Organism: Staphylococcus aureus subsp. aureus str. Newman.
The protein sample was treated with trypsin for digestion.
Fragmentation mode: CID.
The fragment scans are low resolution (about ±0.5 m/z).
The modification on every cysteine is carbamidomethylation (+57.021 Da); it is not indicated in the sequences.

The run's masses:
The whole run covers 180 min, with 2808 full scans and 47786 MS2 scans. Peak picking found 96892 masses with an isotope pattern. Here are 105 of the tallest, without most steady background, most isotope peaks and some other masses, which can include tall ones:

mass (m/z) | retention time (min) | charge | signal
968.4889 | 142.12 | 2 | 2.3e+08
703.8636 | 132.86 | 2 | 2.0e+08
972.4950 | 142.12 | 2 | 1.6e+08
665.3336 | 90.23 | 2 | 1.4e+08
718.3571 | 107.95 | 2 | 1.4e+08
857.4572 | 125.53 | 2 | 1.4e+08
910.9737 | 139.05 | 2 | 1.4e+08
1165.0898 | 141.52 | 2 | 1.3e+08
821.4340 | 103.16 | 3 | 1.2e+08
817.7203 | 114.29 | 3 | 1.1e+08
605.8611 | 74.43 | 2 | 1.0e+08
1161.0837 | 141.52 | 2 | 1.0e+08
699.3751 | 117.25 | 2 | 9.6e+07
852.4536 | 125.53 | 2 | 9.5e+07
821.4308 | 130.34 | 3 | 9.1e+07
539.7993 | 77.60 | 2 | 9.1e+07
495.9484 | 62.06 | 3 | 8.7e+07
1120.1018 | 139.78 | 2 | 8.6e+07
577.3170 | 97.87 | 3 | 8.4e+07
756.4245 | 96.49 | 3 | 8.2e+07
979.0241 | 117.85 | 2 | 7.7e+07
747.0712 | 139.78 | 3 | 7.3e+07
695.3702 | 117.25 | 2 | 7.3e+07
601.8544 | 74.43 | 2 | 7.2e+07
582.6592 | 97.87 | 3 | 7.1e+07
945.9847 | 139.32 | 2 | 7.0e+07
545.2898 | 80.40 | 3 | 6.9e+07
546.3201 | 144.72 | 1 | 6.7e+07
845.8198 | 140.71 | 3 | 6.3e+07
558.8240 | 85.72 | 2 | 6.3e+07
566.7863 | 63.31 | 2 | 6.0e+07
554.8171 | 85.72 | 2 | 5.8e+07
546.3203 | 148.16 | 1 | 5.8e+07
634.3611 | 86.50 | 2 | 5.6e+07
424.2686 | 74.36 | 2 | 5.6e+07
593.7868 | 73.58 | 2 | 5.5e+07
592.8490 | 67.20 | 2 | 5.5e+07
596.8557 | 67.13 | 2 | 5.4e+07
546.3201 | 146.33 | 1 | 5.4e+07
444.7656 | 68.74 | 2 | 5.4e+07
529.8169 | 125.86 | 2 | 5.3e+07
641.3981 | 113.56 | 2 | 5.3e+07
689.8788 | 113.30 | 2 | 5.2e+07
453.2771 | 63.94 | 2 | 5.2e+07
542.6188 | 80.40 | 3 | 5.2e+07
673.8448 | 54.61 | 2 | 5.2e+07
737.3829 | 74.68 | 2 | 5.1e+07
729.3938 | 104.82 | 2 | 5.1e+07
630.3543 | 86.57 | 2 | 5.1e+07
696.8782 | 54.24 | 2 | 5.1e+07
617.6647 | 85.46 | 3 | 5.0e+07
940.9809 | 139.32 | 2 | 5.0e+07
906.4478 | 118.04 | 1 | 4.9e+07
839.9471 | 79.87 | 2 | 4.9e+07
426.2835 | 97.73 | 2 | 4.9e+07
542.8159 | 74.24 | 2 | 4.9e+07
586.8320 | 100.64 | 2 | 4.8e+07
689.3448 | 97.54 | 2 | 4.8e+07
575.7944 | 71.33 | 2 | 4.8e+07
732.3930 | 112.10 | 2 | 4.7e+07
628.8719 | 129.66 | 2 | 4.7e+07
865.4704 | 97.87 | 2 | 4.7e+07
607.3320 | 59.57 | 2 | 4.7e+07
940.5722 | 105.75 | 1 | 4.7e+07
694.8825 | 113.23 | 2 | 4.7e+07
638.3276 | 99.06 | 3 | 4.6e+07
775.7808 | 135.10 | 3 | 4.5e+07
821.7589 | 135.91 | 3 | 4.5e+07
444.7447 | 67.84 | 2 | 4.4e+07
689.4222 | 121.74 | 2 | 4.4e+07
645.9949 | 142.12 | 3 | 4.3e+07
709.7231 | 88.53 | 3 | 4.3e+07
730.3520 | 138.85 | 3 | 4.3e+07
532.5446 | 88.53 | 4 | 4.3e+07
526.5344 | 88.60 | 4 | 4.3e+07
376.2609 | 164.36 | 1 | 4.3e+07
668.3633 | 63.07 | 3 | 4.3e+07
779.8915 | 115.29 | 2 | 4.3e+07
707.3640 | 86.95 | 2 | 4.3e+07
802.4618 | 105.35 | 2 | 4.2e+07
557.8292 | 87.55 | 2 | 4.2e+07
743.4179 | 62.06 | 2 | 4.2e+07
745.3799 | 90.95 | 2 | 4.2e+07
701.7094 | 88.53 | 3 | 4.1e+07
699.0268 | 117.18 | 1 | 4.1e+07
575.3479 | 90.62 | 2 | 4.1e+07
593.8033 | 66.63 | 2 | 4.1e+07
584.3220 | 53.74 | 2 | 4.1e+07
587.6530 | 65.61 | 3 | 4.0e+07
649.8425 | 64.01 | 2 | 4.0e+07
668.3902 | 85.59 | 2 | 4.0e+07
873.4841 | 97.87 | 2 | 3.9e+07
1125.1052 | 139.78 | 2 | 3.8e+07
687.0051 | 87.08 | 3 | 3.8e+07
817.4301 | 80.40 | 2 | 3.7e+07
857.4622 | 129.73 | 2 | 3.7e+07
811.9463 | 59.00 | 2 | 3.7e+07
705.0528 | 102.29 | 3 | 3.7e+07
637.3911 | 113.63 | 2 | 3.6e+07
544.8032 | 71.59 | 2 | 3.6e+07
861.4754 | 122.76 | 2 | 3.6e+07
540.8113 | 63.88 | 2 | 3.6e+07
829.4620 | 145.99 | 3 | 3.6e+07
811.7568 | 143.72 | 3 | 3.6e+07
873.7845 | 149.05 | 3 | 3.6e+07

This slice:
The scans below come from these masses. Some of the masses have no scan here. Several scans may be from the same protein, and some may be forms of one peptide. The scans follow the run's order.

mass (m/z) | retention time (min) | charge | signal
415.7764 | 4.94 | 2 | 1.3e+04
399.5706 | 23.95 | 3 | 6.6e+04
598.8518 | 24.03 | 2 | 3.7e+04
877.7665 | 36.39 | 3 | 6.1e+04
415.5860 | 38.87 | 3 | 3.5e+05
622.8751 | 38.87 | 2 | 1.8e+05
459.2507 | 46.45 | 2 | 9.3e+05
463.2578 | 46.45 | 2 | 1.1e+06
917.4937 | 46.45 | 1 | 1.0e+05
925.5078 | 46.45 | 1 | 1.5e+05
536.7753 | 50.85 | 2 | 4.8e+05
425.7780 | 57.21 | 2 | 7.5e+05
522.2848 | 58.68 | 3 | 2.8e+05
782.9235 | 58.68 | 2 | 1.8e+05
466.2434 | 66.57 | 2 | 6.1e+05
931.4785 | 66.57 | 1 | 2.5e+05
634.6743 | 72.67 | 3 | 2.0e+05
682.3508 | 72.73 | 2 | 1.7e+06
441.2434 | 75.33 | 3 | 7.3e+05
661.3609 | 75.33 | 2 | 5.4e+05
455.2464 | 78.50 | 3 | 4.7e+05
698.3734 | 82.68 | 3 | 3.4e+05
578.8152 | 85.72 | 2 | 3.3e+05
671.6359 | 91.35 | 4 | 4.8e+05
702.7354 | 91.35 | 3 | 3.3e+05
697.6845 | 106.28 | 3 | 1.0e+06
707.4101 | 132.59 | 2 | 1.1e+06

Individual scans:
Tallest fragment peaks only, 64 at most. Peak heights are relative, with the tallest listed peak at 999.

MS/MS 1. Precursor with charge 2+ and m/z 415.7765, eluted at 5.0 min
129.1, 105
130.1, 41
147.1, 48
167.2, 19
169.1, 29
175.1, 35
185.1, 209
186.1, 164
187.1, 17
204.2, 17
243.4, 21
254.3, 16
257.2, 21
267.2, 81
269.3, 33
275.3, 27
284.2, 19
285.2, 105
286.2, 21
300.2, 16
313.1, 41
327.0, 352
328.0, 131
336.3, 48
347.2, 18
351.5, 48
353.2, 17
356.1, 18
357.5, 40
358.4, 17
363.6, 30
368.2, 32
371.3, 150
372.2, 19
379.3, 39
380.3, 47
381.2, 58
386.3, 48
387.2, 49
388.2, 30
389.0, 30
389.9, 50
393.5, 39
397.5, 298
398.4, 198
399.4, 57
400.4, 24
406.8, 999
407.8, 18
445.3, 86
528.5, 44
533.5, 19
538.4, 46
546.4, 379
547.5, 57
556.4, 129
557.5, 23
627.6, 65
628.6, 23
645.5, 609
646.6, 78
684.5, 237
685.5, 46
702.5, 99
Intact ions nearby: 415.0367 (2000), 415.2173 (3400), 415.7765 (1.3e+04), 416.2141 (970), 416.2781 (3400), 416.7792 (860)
Best candidate: GKVTGIKK
Probability correct: 99%
Protein: Polyribonucleotide nucleotidyltransferase (NWMN_0470, A0A0H3K746)
Interpreted peaks:
y1: 147.1
y2: 275.3
y4: 445.3
y5: 546.4
y6: 645.5
b3: 285.2
b4: 386.3
b6: 556.4
b7: 684.5
y1-H2O: 129.1
y3-NH3: 371.3
b2-NH3: 169.1
b3-H2O: 267.2
b4-H2O: 368.2
b6-H2O: 538.4
parent-H2O^2: 406.8
y3-NH3 iso1: 372.2
y5 iso1: 547.5
b6 iso1: 557.5
y6 iso1: 646.6
b7 iso1: 685.5

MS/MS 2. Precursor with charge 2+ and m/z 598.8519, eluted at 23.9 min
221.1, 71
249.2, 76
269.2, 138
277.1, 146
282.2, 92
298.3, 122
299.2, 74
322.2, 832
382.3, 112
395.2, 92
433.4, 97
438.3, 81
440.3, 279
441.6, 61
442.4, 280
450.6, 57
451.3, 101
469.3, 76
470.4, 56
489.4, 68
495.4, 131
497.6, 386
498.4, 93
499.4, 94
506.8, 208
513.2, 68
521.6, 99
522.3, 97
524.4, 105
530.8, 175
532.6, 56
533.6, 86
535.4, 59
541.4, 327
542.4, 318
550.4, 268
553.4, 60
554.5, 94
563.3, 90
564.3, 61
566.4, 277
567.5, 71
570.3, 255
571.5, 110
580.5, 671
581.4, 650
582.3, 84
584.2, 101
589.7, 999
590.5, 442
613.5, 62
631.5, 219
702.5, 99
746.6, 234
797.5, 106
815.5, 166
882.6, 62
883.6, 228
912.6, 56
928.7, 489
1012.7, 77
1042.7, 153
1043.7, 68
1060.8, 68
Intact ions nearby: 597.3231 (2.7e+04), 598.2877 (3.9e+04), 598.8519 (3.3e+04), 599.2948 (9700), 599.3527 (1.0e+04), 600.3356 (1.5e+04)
Best candidate: LAEHDK(+8)LINK(+8)
Probability correct: 99%
Protein: Ferrichrome ABC transporter lipoprotein (NWMN_2078, A0A0H3K9U6)
Interpreted peaks:
y2: 269.2
y3: 382.3
y4: 495.4
y5: 631.5
y6: 746.6
y7: 883.6
y7^2: 442.4
y8: 1012.7
y8^2: 506.8
b4: 451.3
b5: 566.4
b6: 702.5
b7: 815.5
b8: 928.7
b9: 1042.7
y5-H2O: 613.5
b7-H2O: 797.5
b4-H2O or y7-H2O^2: 433.4
parent-H2O^2: 589.7
b5 iso1: 567.5
b9 iso1: 1043.7

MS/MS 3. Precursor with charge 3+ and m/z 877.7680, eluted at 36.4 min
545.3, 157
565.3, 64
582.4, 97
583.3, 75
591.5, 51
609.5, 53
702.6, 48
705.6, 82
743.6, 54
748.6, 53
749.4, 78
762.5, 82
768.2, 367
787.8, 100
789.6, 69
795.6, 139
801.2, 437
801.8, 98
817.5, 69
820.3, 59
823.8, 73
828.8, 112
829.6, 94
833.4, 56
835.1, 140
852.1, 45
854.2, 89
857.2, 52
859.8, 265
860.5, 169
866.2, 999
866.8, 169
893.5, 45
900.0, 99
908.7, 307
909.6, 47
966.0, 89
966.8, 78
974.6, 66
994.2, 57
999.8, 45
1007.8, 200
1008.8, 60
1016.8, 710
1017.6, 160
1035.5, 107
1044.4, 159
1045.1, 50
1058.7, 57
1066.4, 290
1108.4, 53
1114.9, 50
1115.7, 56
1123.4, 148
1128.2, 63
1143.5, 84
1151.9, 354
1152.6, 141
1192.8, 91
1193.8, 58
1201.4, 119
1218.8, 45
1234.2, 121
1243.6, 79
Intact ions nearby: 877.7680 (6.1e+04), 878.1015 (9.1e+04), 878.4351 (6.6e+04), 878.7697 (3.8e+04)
Best candidate: unidentified

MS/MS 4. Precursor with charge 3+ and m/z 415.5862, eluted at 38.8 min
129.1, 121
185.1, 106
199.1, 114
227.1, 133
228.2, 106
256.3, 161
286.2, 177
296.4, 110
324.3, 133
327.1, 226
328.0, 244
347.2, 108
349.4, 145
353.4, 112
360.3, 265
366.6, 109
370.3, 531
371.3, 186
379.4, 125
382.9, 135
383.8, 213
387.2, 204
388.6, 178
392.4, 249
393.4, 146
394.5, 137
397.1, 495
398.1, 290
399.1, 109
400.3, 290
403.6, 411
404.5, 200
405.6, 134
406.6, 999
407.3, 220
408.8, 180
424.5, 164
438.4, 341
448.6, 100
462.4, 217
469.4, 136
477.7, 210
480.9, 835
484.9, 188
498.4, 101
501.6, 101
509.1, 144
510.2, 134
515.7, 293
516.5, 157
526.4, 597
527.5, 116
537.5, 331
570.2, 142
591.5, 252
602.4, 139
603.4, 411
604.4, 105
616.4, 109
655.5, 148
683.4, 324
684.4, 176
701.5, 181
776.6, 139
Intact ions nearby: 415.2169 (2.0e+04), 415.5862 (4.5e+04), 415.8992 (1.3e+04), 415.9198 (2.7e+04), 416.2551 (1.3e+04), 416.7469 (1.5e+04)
Best candidate: K(+8)LVIEQGVNAR(+10)
Probability correct: 99%
Protein: D-alanine--D-alanine ligase (ddl, A6QIS7)
Interpreted peaks:
y1: 185.1
y2: 256.3
y3: 370.3
y4: 469.4
y5: 526.4
y6^2: 328.0
y7^2: 392.4
y9^2: 498.4
b3: 349.4
b4: 462.4
b5: 591.5
b5^2: 296.4
b6^2: 360.3
b7: 776.6
b8^2: 438.4
y3 iso1: 371.3
y5 iso1: 527.5

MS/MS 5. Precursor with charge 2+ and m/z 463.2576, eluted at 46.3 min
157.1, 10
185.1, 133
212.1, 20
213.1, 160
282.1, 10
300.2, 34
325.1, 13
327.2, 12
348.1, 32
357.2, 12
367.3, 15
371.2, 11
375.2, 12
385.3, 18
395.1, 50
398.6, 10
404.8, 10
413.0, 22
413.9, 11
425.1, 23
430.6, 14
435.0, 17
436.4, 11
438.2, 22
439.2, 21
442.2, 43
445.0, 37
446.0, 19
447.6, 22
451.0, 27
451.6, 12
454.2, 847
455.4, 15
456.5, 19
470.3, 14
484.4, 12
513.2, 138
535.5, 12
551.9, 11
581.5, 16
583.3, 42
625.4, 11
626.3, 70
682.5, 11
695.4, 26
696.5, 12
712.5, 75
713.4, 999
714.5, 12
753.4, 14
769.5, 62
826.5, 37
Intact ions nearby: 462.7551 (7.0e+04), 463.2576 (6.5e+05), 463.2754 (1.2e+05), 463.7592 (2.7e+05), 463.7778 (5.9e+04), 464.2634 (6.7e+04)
Best candidate: VLSIADDGK(+8)
Probability correct: 99%
Protein: Polyribonucleotide nucleotidyltransferase (NWMN_0470, A0A0H3K746)
Interpreted peaks:
y2: 212.1
y4: 442.2
y5: 513.2
y6: 626.3
y7: 713.4
y8: 826.5
b2: 213.1
b3: 300.2
y4-NH3: 425.1
y7-H2O: 695.4
b4-H2O: 395.1
a2: 185.1
parent-H2O^2: 454.2
y7-H2O iso1: 696.5
y7 iso1: 714.5

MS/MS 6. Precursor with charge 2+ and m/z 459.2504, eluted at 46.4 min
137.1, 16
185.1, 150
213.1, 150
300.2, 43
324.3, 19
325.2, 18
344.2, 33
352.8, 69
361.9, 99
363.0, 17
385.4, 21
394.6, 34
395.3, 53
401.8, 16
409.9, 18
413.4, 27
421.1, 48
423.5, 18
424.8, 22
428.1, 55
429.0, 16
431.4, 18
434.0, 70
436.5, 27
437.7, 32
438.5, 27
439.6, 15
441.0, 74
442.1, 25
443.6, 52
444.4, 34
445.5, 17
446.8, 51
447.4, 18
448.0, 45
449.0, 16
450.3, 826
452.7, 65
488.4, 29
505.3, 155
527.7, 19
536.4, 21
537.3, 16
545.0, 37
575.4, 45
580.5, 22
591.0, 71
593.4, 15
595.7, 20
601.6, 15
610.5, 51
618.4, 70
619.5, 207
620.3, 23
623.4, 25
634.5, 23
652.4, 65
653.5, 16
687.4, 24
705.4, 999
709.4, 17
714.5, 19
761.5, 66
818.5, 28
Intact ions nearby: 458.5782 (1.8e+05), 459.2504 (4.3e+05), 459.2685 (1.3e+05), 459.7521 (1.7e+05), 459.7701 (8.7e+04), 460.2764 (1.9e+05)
Compared with scan 5, the neutral mass is about 8.01 Da lighter. The peaks in common include that scan's b2 and b3. Moved by the same mass: scan 5's y5 to 505.3, y6 to 618.4, y7 to 705.4, y8 to 818.5.
Best candidate: VLSIADDGK
Probability correct: 99%
Protein: Polyribonucleotide nucleotidyltransferase (NWMN_0470, A0A0H3K746)
Interpreted peaks:
y5: 505.3
y6: 618.4
y7: 705.4
y8: 818.5
b2: 213.1
b3: 300.2
b4: 413.4
y7-H2O: 687.4
b4-H2O: 395.3
a2: 185.1
parent-H2O^2: 450.3

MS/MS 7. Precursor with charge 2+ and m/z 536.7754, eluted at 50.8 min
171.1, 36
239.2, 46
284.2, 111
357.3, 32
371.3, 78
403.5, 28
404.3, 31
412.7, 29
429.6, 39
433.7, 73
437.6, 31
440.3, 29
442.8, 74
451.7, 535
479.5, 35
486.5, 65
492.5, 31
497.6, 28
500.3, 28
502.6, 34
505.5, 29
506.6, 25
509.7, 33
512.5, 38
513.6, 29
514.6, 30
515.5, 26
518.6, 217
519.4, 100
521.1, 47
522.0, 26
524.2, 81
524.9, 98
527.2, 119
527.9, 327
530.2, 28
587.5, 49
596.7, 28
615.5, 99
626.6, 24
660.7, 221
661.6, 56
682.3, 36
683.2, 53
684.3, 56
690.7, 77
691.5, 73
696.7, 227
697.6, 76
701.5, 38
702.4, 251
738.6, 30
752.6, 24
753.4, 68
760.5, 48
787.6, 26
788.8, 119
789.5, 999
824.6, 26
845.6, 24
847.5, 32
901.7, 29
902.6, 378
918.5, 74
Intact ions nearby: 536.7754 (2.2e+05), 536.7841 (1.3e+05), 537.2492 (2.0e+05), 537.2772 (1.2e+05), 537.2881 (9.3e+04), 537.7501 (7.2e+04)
Best candidate: GLISSEEMAK(+8)
Probability correct: 99%
Protein: Ferrichrome ABC transporter lipoprotein (NWMN_2078, A0A0H3K9U6)
Interpreted peaks:
y3: 357.3
y5: 615.5
y6: 702.4
y7: 789.5
y8: 902.6
y8^2: 451.7
b2: 171.1
b3: 284.2
b4: 371.3
b6: 587.5
b8: 847.5
b9: 918.5
y6-H2O: 684.3
parent-H2O^2: 527.9

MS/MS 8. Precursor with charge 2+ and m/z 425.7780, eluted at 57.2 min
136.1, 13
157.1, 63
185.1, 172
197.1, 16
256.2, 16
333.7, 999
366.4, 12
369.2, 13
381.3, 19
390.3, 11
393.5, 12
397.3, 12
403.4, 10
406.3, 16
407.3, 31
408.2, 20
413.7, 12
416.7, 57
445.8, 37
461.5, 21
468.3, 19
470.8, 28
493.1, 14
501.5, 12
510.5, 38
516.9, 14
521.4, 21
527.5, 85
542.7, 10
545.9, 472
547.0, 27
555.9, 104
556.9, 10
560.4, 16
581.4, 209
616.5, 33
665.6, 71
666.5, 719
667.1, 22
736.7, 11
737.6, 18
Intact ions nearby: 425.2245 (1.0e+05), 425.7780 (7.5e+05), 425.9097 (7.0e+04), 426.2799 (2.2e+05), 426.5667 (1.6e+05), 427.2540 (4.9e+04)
Best candidate: IAPTLSLK(+8)
Probability correct: 30%
Protein: Ferrichrome ABC transporter lipoprotein (NWMN_2078, A0A0H3K9U6), if the peptide is right
Interpreted peaks:
y6: 666.5
y6^2: 333.7
b2: 185.1
a2: 157.1

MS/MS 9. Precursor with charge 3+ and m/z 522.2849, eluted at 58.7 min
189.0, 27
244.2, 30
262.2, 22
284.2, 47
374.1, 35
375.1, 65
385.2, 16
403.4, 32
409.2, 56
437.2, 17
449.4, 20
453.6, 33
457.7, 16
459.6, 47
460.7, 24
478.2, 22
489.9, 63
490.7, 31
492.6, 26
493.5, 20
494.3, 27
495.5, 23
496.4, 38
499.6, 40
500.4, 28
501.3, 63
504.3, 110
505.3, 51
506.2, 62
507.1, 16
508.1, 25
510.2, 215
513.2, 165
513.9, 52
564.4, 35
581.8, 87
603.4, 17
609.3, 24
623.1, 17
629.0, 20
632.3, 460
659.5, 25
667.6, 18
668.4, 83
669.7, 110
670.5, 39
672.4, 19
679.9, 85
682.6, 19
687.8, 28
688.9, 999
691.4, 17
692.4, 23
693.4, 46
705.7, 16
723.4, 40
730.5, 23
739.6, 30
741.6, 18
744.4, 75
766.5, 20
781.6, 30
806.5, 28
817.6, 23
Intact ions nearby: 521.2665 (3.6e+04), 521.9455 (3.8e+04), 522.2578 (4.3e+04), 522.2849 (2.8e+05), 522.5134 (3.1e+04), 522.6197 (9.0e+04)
Best candidate: STLTEINIEDTK(+8)GK(+8)
Probability correct: 99%
Protein: Biotin carboxyl carrier protein of acetyl-CoA carboxylase (accB, A0A0H3K8R5)
Interpreted peaks:
y4: 449.4
y5: 564.4
y6: 693.4
y7: 806.5
y10^2: 581.8
y11^2: 632.3
y12^2: 688.9
y13^2: 739.6
b2: 189.0
y12-H2O^2: 679.9
b3-H2O: 284.2
b12-H2O^2: 668.4
a5: 504.3

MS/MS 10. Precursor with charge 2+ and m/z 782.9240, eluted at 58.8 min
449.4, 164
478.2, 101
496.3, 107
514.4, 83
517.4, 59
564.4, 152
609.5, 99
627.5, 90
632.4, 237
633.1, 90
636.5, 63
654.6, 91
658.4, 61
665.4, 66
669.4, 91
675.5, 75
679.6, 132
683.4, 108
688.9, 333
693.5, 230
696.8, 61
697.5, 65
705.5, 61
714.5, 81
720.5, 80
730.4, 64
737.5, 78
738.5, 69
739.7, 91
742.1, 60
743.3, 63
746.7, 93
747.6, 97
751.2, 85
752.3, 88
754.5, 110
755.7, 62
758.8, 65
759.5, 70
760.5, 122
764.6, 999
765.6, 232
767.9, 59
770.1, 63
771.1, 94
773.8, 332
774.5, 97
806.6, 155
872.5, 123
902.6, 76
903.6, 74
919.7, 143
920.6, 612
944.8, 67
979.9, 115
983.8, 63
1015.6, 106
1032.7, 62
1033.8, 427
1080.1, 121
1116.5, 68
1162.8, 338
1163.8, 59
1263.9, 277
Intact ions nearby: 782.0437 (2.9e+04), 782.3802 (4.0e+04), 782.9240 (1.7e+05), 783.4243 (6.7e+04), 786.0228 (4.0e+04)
Same neutral mass as scan 9, at another charge and at about the same time. The peaks in common include that scan's y4, y5, y6, y7, y11^2, y12^2 and y13^2.
Best candidate: STLTEINIEDTK(+8)GK(+8)
Probability correct: 99%
Protein: Biotin carboxyl carrier protein of acetyl-CoA carboxylase (accB, A0A0H3K8R5)
Interpreted peaks:
y4: 449.4
y5: 564.4
y6: 693.5
y7: 806.6
y8: 920.6
y9: 1033.8
y9^2: 517.4
y10: 1162.8
y11: 1263.9
y11^2: 632.4
y12^2: 688.9
y13^2: 739.7
b7: 759.5
b8: 872.5
b10: 1116.5
y6-H2O: 675.5
y8-H2O: 902.6
b5-H2O: 514.4
b6-H2O: 627.5
parent-H2O^2: 773.8
y10 iso1: 1163.8

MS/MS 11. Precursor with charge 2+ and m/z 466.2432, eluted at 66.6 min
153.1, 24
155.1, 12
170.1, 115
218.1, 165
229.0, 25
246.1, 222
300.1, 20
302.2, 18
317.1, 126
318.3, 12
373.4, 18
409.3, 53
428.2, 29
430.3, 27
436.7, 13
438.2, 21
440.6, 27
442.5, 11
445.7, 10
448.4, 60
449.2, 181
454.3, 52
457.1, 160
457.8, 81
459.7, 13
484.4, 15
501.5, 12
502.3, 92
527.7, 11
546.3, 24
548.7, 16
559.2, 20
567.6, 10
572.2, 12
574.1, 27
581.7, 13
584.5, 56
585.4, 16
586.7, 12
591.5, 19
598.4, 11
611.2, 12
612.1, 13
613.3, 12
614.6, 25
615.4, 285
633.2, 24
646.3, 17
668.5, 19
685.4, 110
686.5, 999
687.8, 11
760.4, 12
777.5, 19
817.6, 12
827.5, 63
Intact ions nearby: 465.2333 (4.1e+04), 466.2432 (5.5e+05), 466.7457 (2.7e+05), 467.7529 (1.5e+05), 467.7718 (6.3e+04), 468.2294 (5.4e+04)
Best candidate: NMALEAFK(+8)
Probability correct: 99%
Protein: D-alanine--D-alanine ligase (ddl, A6QIS7)
Interpreted peaks:
y4: 502.3
y5: 615.4
y6: 686.5
y7^2: 409.3
b2: 246.1
b3: 317.1
b4: 430.3
b5: 559.2
b2-NH3: 229.0
a2: 218.1
parent-H2O^2: 457.1

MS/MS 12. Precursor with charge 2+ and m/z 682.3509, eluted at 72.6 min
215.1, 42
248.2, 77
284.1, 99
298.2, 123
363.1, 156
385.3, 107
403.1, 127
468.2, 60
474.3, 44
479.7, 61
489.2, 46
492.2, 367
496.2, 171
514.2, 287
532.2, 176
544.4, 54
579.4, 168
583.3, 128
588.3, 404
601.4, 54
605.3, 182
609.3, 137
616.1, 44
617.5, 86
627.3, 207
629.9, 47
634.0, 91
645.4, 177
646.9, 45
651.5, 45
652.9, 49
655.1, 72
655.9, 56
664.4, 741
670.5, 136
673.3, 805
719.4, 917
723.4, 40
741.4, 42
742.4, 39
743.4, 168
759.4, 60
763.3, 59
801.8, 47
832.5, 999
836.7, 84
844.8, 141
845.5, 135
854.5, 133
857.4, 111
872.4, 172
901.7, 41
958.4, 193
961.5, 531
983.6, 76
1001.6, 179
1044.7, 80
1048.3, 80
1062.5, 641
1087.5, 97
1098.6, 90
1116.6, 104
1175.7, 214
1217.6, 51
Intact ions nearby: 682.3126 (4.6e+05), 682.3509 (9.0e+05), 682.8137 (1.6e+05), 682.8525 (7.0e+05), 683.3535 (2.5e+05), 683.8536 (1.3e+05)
Compared with scan 9, this peptide measures about 201.15 Da lighter. Moved by the same mass: scan 9's y4 to 248.2 (y2 here), y5 to 363.1 (y3 here), y6 to 492.2 (y4 here), y7 to 605.3 (y5 here).
Best candidate: STLTEINIEDTK
Probability correct: 99%
Protein: Biotin carboxyl carrier protein of acetyl-CoA carboxylase (accB, A0A0H3K8R5)
Interpreted peaks:
y2: 248.2
y3: 363.1
y4: 492.2
y5: 605.3
y6: 719.4
y7: 832.5
y8: 961.5
y9: 1062.5
y10: 1175.7
b4: 403.1
b5: 532.2
b6: 645.4
b7: 759.4
b8: 872.4
b9: 1001.6
b10: 1116.6
b11: 1217.6
y4-H2O: 474.3
y10-H2O^2: 579.4
y11-H2O^2: 629.9
b3-H2O: 284.1
b4-H2O: 385.3
b5-H2O: 514.2
b6-H2O: 627.3
b7-H2O: 741.4
b8-H2O: 854.5
b9-H2O: 983.6
b10-H2O: 1098.6
y10^2 or y5-NH3: 588.3
parent-H2O^2: 673.3

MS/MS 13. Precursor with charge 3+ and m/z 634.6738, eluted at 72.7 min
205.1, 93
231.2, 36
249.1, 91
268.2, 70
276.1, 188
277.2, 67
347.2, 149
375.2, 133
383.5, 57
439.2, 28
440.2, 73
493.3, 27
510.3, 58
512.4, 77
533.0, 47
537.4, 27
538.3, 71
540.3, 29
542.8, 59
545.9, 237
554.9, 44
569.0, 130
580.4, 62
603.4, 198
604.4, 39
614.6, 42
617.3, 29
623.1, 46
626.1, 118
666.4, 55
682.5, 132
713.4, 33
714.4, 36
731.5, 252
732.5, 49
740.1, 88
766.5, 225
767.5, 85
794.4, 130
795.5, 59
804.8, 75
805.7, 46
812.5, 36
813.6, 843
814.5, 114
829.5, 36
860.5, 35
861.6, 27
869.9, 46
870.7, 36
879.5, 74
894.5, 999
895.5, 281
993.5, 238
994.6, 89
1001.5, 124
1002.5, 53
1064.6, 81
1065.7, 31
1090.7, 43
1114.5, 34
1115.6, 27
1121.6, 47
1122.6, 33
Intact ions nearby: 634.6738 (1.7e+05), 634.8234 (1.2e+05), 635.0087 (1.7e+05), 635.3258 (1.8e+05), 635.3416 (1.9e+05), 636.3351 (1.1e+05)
Best candidate: YLFDK(+8)HPNLPEGNLTK(+8)
Probability correct: 99%
Protein: Ribonuclease 3 (rnc, A6QGD3)
Interpreted peaks:
y5: 540.3
y7: 766.5
y8: 879.5
y8^2: 440.2
y9: 993.5
y10: 1090.7
y10^2: 545.9
y11^2: 614.6
y12^2: 682.5
y13^2: 740.1
y14^2: 813.6
y15^2: 869.9
b6: 812.5
b8^2: 512.4
b9^2: 569.0
b10^2: 617.3
b6-H2O: 794.4
a2: 249.1
b6-H2O iso1: 795.5
y9 iso1: 994.6

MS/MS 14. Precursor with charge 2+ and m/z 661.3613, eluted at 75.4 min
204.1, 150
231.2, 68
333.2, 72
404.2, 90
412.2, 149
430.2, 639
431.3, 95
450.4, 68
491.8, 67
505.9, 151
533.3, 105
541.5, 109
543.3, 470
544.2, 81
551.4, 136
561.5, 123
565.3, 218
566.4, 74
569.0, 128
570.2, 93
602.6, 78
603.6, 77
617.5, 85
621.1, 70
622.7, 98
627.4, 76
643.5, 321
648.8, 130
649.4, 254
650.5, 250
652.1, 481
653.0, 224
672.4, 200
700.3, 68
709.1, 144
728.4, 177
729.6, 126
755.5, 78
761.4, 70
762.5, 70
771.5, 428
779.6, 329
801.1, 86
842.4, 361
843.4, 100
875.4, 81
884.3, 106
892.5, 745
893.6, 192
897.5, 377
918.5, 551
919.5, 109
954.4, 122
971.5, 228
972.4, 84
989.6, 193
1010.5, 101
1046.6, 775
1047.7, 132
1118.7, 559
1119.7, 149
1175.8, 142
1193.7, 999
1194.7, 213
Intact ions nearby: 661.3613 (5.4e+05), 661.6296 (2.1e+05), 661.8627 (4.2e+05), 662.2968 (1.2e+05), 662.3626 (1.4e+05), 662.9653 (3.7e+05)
Best candidate: KFGAFVELPEGK
Probability correct: 99%
Protein: Polyribonucleotide nucleotidyltransferase (NWMN_0470, A0A0H3K746)
Interpreted peaks:
y2: 204.1
y4: 430.2
y5: 543.3
y6: 672.4
y7: 771.5
y8: 918.5
y10: 1046.6
y11: 1193.7
b4: 404.2
b5: 551.4
b7: 779.6
b8: 892.5
b10: 1118.7
y4-H2O: 412.2
b5-H2O: 533.3
b7-H2O: 761.4
y9 or b9: 989.6
parent-H2O^2: 652.1
y4 iso1: 431.3
y5 iso1: 544.2
b8 iso1: 893.6
y8 iso1: 919.5
y10 iso1: 1047.7
b10 iso1: 1119.7
y11 iso1: 1194.7

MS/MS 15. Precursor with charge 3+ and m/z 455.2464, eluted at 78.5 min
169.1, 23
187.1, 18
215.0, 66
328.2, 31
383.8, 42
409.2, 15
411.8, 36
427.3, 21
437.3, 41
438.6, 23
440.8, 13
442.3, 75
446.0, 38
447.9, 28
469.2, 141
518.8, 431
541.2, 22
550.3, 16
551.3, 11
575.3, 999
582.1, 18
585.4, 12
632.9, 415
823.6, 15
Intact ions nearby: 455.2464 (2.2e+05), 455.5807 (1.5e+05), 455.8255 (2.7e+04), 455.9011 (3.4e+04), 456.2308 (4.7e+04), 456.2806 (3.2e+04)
Best candidate: VDIVDR(+10)DVWAR(+10)
Probability correct: 99%
Protein: Ferrichrome ABC transporter lipoprotein (NWMN_2078, A0A0H3K9U6)
Interpreted peaks:
y3: 442.3
y4: 541.2
y6^2: 411.8
y7^2: 469.2
y8^2: 518.8
y9^2: 575.3
y10^2: 632.9
b2: 215.0
b3: 328.2
b4: 427.3

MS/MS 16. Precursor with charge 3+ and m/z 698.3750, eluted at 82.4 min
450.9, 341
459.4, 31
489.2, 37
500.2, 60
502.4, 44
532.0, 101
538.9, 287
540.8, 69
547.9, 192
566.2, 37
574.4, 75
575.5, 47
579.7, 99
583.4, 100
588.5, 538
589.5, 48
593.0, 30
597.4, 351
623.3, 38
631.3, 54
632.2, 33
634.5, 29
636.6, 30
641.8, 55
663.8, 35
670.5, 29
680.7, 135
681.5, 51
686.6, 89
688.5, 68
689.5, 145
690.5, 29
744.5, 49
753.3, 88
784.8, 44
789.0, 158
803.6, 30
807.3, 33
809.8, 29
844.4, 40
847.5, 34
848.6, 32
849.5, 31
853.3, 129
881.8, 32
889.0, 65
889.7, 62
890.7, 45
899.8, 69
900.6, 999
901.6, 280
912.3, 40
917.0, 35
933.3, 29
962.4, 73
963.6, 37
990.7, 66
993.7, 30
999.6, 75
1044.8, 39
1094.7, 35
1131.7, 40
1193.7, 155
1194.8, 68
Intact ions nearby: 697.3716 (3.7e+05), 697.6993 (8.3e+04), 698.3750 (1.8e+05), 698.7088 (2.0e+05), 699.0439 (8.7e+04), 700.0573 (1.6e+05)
Best candidate: IGVGR(+10)PTNGMTVPDYVLQR(+10)
Probability correct: 99%
Protein: Peptidyl-tRNA hydrolase (pth, A6QEF5)
Interpreted peaks:
y5: 688.5
y6: 803.6
y7: 900.6
y7^2: 450.9
y8: 999.6
y18^2: 990.7
b10: 993.7
b11: 1094.7
b11^2: 547.9
b12: 1193.7
b12^2: 597.4
b11-H2O^2: 538.9
b12-H2O^2: 588.5
y7 iso1: 901.6
b12 iso1: 1194.8

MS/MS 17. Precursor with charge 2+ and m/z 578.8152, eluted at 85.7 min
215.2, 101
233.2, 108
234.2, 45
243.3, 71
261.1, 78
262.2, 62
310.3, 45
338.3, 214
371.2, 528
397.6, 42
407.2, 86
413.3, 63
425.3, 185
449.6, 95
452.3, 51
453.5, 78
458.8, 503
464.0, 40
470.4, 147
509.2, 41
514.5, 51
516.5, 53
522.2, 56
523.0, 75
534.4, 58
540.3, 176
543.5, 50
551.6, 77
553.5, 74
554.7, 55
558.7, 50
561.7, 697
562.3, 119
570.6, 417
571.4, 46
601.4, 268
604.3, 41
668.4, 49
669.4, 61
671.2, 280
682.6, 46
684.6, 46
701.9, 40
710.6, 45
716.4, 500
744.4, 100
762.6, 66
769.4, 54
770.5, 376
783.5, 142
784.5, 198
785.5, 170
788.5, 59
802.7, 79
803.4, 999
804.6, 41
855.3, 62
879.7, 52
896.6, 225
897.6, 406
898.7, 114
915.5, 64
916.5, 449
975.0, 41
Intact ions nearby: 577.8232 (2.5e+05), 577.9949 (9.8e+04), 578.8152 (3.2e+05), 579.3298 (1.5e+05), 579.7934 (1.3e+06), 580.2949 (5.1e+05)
Best candidate: IFIDDTPGIR(+10)
Probability correct: 85%
Protein: Replicative DNA helicase (dnaB, A0A0H3K9T5)
Interpreted peaks:
y4: 452.3
y5: 553.5
y6: 668.4
y7: 783.5
y8: 896.6
b2: 261.1
b5: 604.3
y3-NH3: 338.3
b2-H2O: 243.3
b7-H2O: 784.5
a2: 233.2

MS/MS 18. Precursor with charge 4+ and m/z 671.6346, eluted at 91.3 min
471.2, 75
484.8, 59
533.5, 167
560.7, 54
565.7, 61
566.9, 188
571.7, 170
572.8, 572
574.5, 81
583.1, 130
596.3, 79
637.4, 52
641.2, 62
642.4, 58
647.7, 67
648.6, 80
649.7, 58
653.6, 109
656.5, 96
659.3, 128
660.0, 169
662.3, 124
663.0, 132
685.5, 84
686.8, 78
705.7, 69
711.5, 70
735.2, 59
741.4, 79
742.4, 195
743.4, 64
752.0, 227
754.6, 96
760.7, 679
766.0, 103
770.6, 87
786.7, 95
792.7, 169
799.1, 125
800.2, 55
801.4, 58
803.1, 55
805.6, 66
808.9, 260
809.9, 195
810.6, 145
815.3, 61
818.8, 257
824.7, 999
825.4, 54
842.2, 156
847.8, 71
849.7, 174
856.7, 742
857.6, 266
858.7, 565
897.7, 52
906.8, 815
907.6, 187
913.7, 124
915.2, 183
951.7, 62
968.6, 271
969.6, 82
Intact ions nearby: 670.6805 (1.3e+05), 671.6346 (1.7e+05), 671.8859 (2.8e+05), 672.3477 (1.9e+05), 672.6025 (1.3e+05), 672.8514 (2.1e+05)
Best candidate: LVNDK(+8)LNYPVFVK(+8)PANLGSSVGISK(+8)
Probability correct: 99%
Protein: D-alanine--D-alanine ligase (ddl, A6QIS7)
Interpreted peaks:
y7: 685.5
y8: 742.4
y13^2: 637.4
y15^2: 760.7
y17^2: 858.7
y23^3: 824.7
b7: 805.6
b8: 968.6
b9^2: 533.5
b10^2: 583.1
b11^2: 656.5
b16^2: 915.2
y17^3 or b15^3: 572.8
y8 iso1: 743.4

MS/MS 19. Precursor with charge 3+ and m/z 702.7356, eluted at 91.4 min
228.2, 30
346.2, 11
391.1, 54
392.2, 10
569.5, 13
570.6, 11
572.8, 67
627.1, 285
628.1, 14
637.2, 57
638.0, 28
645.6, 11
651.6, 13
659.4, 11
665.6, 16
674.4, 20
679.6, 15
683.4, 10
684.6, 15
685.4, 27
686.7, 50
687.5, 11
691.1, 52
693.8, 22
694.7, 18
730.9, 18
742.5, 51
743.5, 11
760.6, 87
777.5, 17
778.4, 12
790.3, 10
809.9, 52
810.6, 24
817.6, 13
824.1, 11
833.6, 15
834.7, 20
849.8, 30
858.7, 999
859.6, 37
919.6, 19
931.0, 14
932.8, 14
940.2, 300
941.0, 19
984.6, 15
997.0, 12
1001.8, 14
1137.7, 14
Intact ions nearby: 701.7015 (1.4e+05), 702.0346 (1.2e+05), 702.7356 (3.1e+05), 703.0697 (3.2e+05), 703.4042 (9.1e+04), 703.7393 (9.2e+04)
Compared with scan 18, the neutral mass is about 577.32 Da lighter. Shared peaks include that scan's y7, y8, y13^2, y15^2 and y17^2. Shifted by that mass: scan 18's b7 to 228.2 (b2 here), b8 to 391.1 (b3 here).
Best candidate: LNYPVFVK(+8)PANLGSSVGISK(+8)
Probability correct: 99%
Protein: D-alanine--D-alanine ligase (ddl, A6QIS7)
Interpreted peaks:
y7: 685.4
y8: 742.5
y13^2: 637.2
y15^2: 760.6
y16^2: 809.9
y17^2: 858.7
y17^3: 572.8
y18^2: 940.2
b2: 228.2
b3: 391.1
b3 iso1: 392.2
y8 iso1: 743.5

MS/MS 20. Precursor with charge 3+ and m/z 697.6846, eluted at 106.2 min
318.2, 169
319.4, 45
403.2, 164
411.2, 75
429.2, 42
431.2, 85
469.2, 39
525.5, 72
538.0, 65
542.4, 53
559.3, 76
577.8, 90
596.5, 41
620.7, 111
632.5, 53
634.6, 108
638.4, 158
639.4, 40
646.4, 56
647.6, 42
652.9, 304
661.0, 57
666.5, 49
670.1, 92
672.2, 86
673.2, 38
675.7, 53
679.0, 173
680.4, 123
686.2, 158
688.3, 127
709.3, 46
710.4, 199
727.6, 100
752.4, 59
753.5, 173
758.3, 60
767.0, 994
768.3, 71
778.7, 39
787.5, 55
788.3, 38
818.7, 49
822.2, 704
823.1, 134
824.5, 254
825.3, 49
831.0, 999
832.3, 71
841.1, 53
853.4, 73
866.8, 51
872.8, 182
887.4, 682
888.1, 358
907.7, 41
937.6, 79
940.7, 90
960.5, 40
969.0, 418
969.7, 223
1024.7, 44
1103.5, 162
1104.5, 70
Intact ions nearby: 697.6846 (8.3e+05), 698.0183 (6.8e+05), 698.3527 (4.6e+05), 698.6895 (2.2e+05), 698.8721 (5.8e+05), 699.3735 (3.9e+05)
Best candidate: GPYLQLDTEHLADLNPER(+10)
Probability correct: 99%
Protein: Ferrichrome ABC transporter lipoprotein (NWMN_2078, A0A0H3K9U6)
Interpreted peaks:
y3: 411.2
y5: 638.4
y6: 753.5
y7: 824.5
y8: 937.6
y8^2: 469.2
y9^2: 538.0
y11^2: 652.9
y12^2: 710.4
y13^2: 767.0
y14^2: 831.0
y15^2: 887.4
y16^2: 969.0
y17^3: 679.0
b3: 318.2
b4: 431.2
b5: 559.3
b7: 787.5
b10^2: 577.8
b11^2: 634.6
b12^2: 670.1
b13^2: 727.6
b15^2: 841.1
y5 iso1: 639.4
y7 iso1: 825.3

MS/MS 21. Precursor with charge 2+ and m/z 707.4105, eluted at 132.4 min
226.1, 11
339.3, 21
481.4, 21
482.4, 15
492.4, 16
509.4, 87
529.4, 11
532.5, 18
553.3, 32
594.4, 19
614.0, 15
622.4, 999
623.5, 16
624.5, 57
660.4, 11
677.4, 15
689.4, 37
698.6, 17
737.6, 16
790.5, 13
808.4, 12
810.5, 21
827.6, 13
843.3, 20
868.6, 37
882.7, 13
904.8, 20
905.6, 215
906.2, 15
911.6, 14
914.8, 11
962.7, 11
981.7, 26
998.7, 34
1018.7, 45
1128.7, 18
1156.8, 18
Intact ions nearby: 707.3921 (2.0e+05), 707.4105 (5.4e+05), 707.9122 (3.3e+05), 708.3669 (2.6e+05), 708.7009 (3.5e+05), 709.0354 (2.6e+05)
Best candidate: GLPQLPYISFLR(+10)
Probability correct: 90%
Protein: D-alanine--D-alanine ligase (ddl, A6QIS7)
Interpreted peaks:
y7: 905.6
y8: 1018.7
y10^2: 622.4
b5: 509.4
a5: 481.4

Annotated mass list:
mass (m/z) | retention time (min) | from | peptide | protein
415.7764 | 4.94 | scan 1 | GKVTGIKK | Polyribonucleotide nucleotidyltransferase (A0A0H3K746)
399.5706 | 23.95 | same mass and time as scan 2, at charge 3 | LAEHDK(+8)LINK(+8) | Ferrichrome ABC transporter lipoprotein (A0A0H3K9U6)
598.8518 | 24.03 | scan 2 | LAEHDK(+8)LINK(+8) | Ferrichrome ABC transporter lipoprotein (A0A0H3K9U6)
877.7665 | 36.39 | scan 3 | unlabelled | -
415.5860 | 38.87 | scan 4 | K(+8)LVIEQGVNAR(+10) | ddl
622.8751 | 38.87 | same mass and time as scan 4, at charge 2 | K(+8)LVIEQGVNAR(+10) | ddl
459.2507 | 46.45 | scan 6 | VLSIADDGK | Polyribonucleotide nucleotidyltransferase (A0A0H3K746)
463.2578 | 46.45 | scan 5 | VLSIADDGK(+8) | Polyribonucleotide nucleotidyltransferase (A0A0H3K746)
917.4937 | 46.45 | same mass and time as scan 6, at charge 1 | VLSIADDGK | Polyribonucleotide nucleotidyltransferase (A0A0H3K746)
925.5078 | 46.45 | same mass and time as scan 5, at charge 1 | VLSIADDGK(+8) | Polyribonucleotide nucleotidyltransferase (A0A0H3K746)
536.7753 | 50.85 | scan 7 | GLISSEEMAK(+8) | Ferrichrome ABC transporter lipoprotein (A0A0H3K9U6)
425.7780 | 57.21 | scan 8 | IAPTLSLK(+8) (only a guess) | Ferrichrome ABC transporter lipoprotein (A0A0H3K9U6), if the peptide is right
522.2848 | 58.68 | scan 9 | STLTEINIEDTK(+8)GK(+8) | accB
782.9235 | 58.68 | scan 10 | STLTEINIEDTK(+8)GK(+8) | accB
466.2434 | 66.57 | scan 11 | NMALEAFK(+8) | ddl
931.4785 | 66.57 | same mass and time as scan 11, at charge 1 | NMALEAFK(+8) | ddl
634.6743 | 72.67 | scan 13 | YLFDK(+8)HPNLPEGNLTK(+8) | rnc
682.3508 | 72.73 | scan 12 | STLTEINIEDTK | accB
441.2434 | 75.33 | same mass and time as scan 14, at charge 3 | KFGAFVELPEGK | Polyribonucleotide nucleotidyltransferase (A0A0H3K746)
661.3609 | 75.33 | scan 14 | KFGAFVELPEGK | Polyribonucleotide nucleotidyltransferase (A0A0H3K746)
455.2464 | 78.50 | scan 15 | VDIVDR(+10)DVWAR(+10) | Ferrichrome ABC transporter lipoprotein (A0A0H3K9U6)
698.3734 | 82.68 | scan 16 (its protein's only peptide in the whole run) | IGVGR(+10)PTNGMTVPDYVLQR(+10) | pth (rests on one peptide)
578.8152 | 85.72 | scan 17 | IFIDDTPGIR(+10) | dnaB
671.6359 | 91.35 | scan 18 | LVNDK(+8)LNYPVFVK(+8)PANLGSSVGISK(+8) | ddl
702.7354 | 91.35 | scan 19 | LNYPVFVK(+8)PANLGSSVGISK(+8) | ddl
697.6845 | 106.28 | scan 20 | GPYLQLDTEHLADLNPER(+10) | Ferrichrome ABC transporter lipoprotein (A0A0H3K9U6)
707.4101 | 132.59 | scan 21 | GLPQLPYISFLR(+10) | ddl

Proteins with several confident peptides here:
- Scans 1, 5, 6 and 14: 3 peptides of Polyribonucleotide nucleotidyltransferase (NWMN_0470, A0A0H3K746). These scans cover residues 11-29 and 60-68 of its 133 residues.
- Scans 2, 7, 15 and 20: 4 peptides of Ferrichrome ABC transporter lipoprotein (NWMN_2078, A0A0H3K9U6). These scans cover residues 174-183, 242-259, 294-304 and 307-316 of its 327 residues. Scan 8 may belong here too.
- Scans 4, 11, 18, 19 and 21: 5 peptides of D-alanine--D-alanine ligase (ddl, A6QIS7). These scans cover residues 141-152, 165-189, 209-219 and 275-282 of its 356 residues.
- Scans 9, 10 and 12: 2 peptides of Biotin carboxyl carrier protein of acetyl-CoA carboxylase (accB, A0A0H3K8R5). These scans cover residues 16-29 of its 154 residues.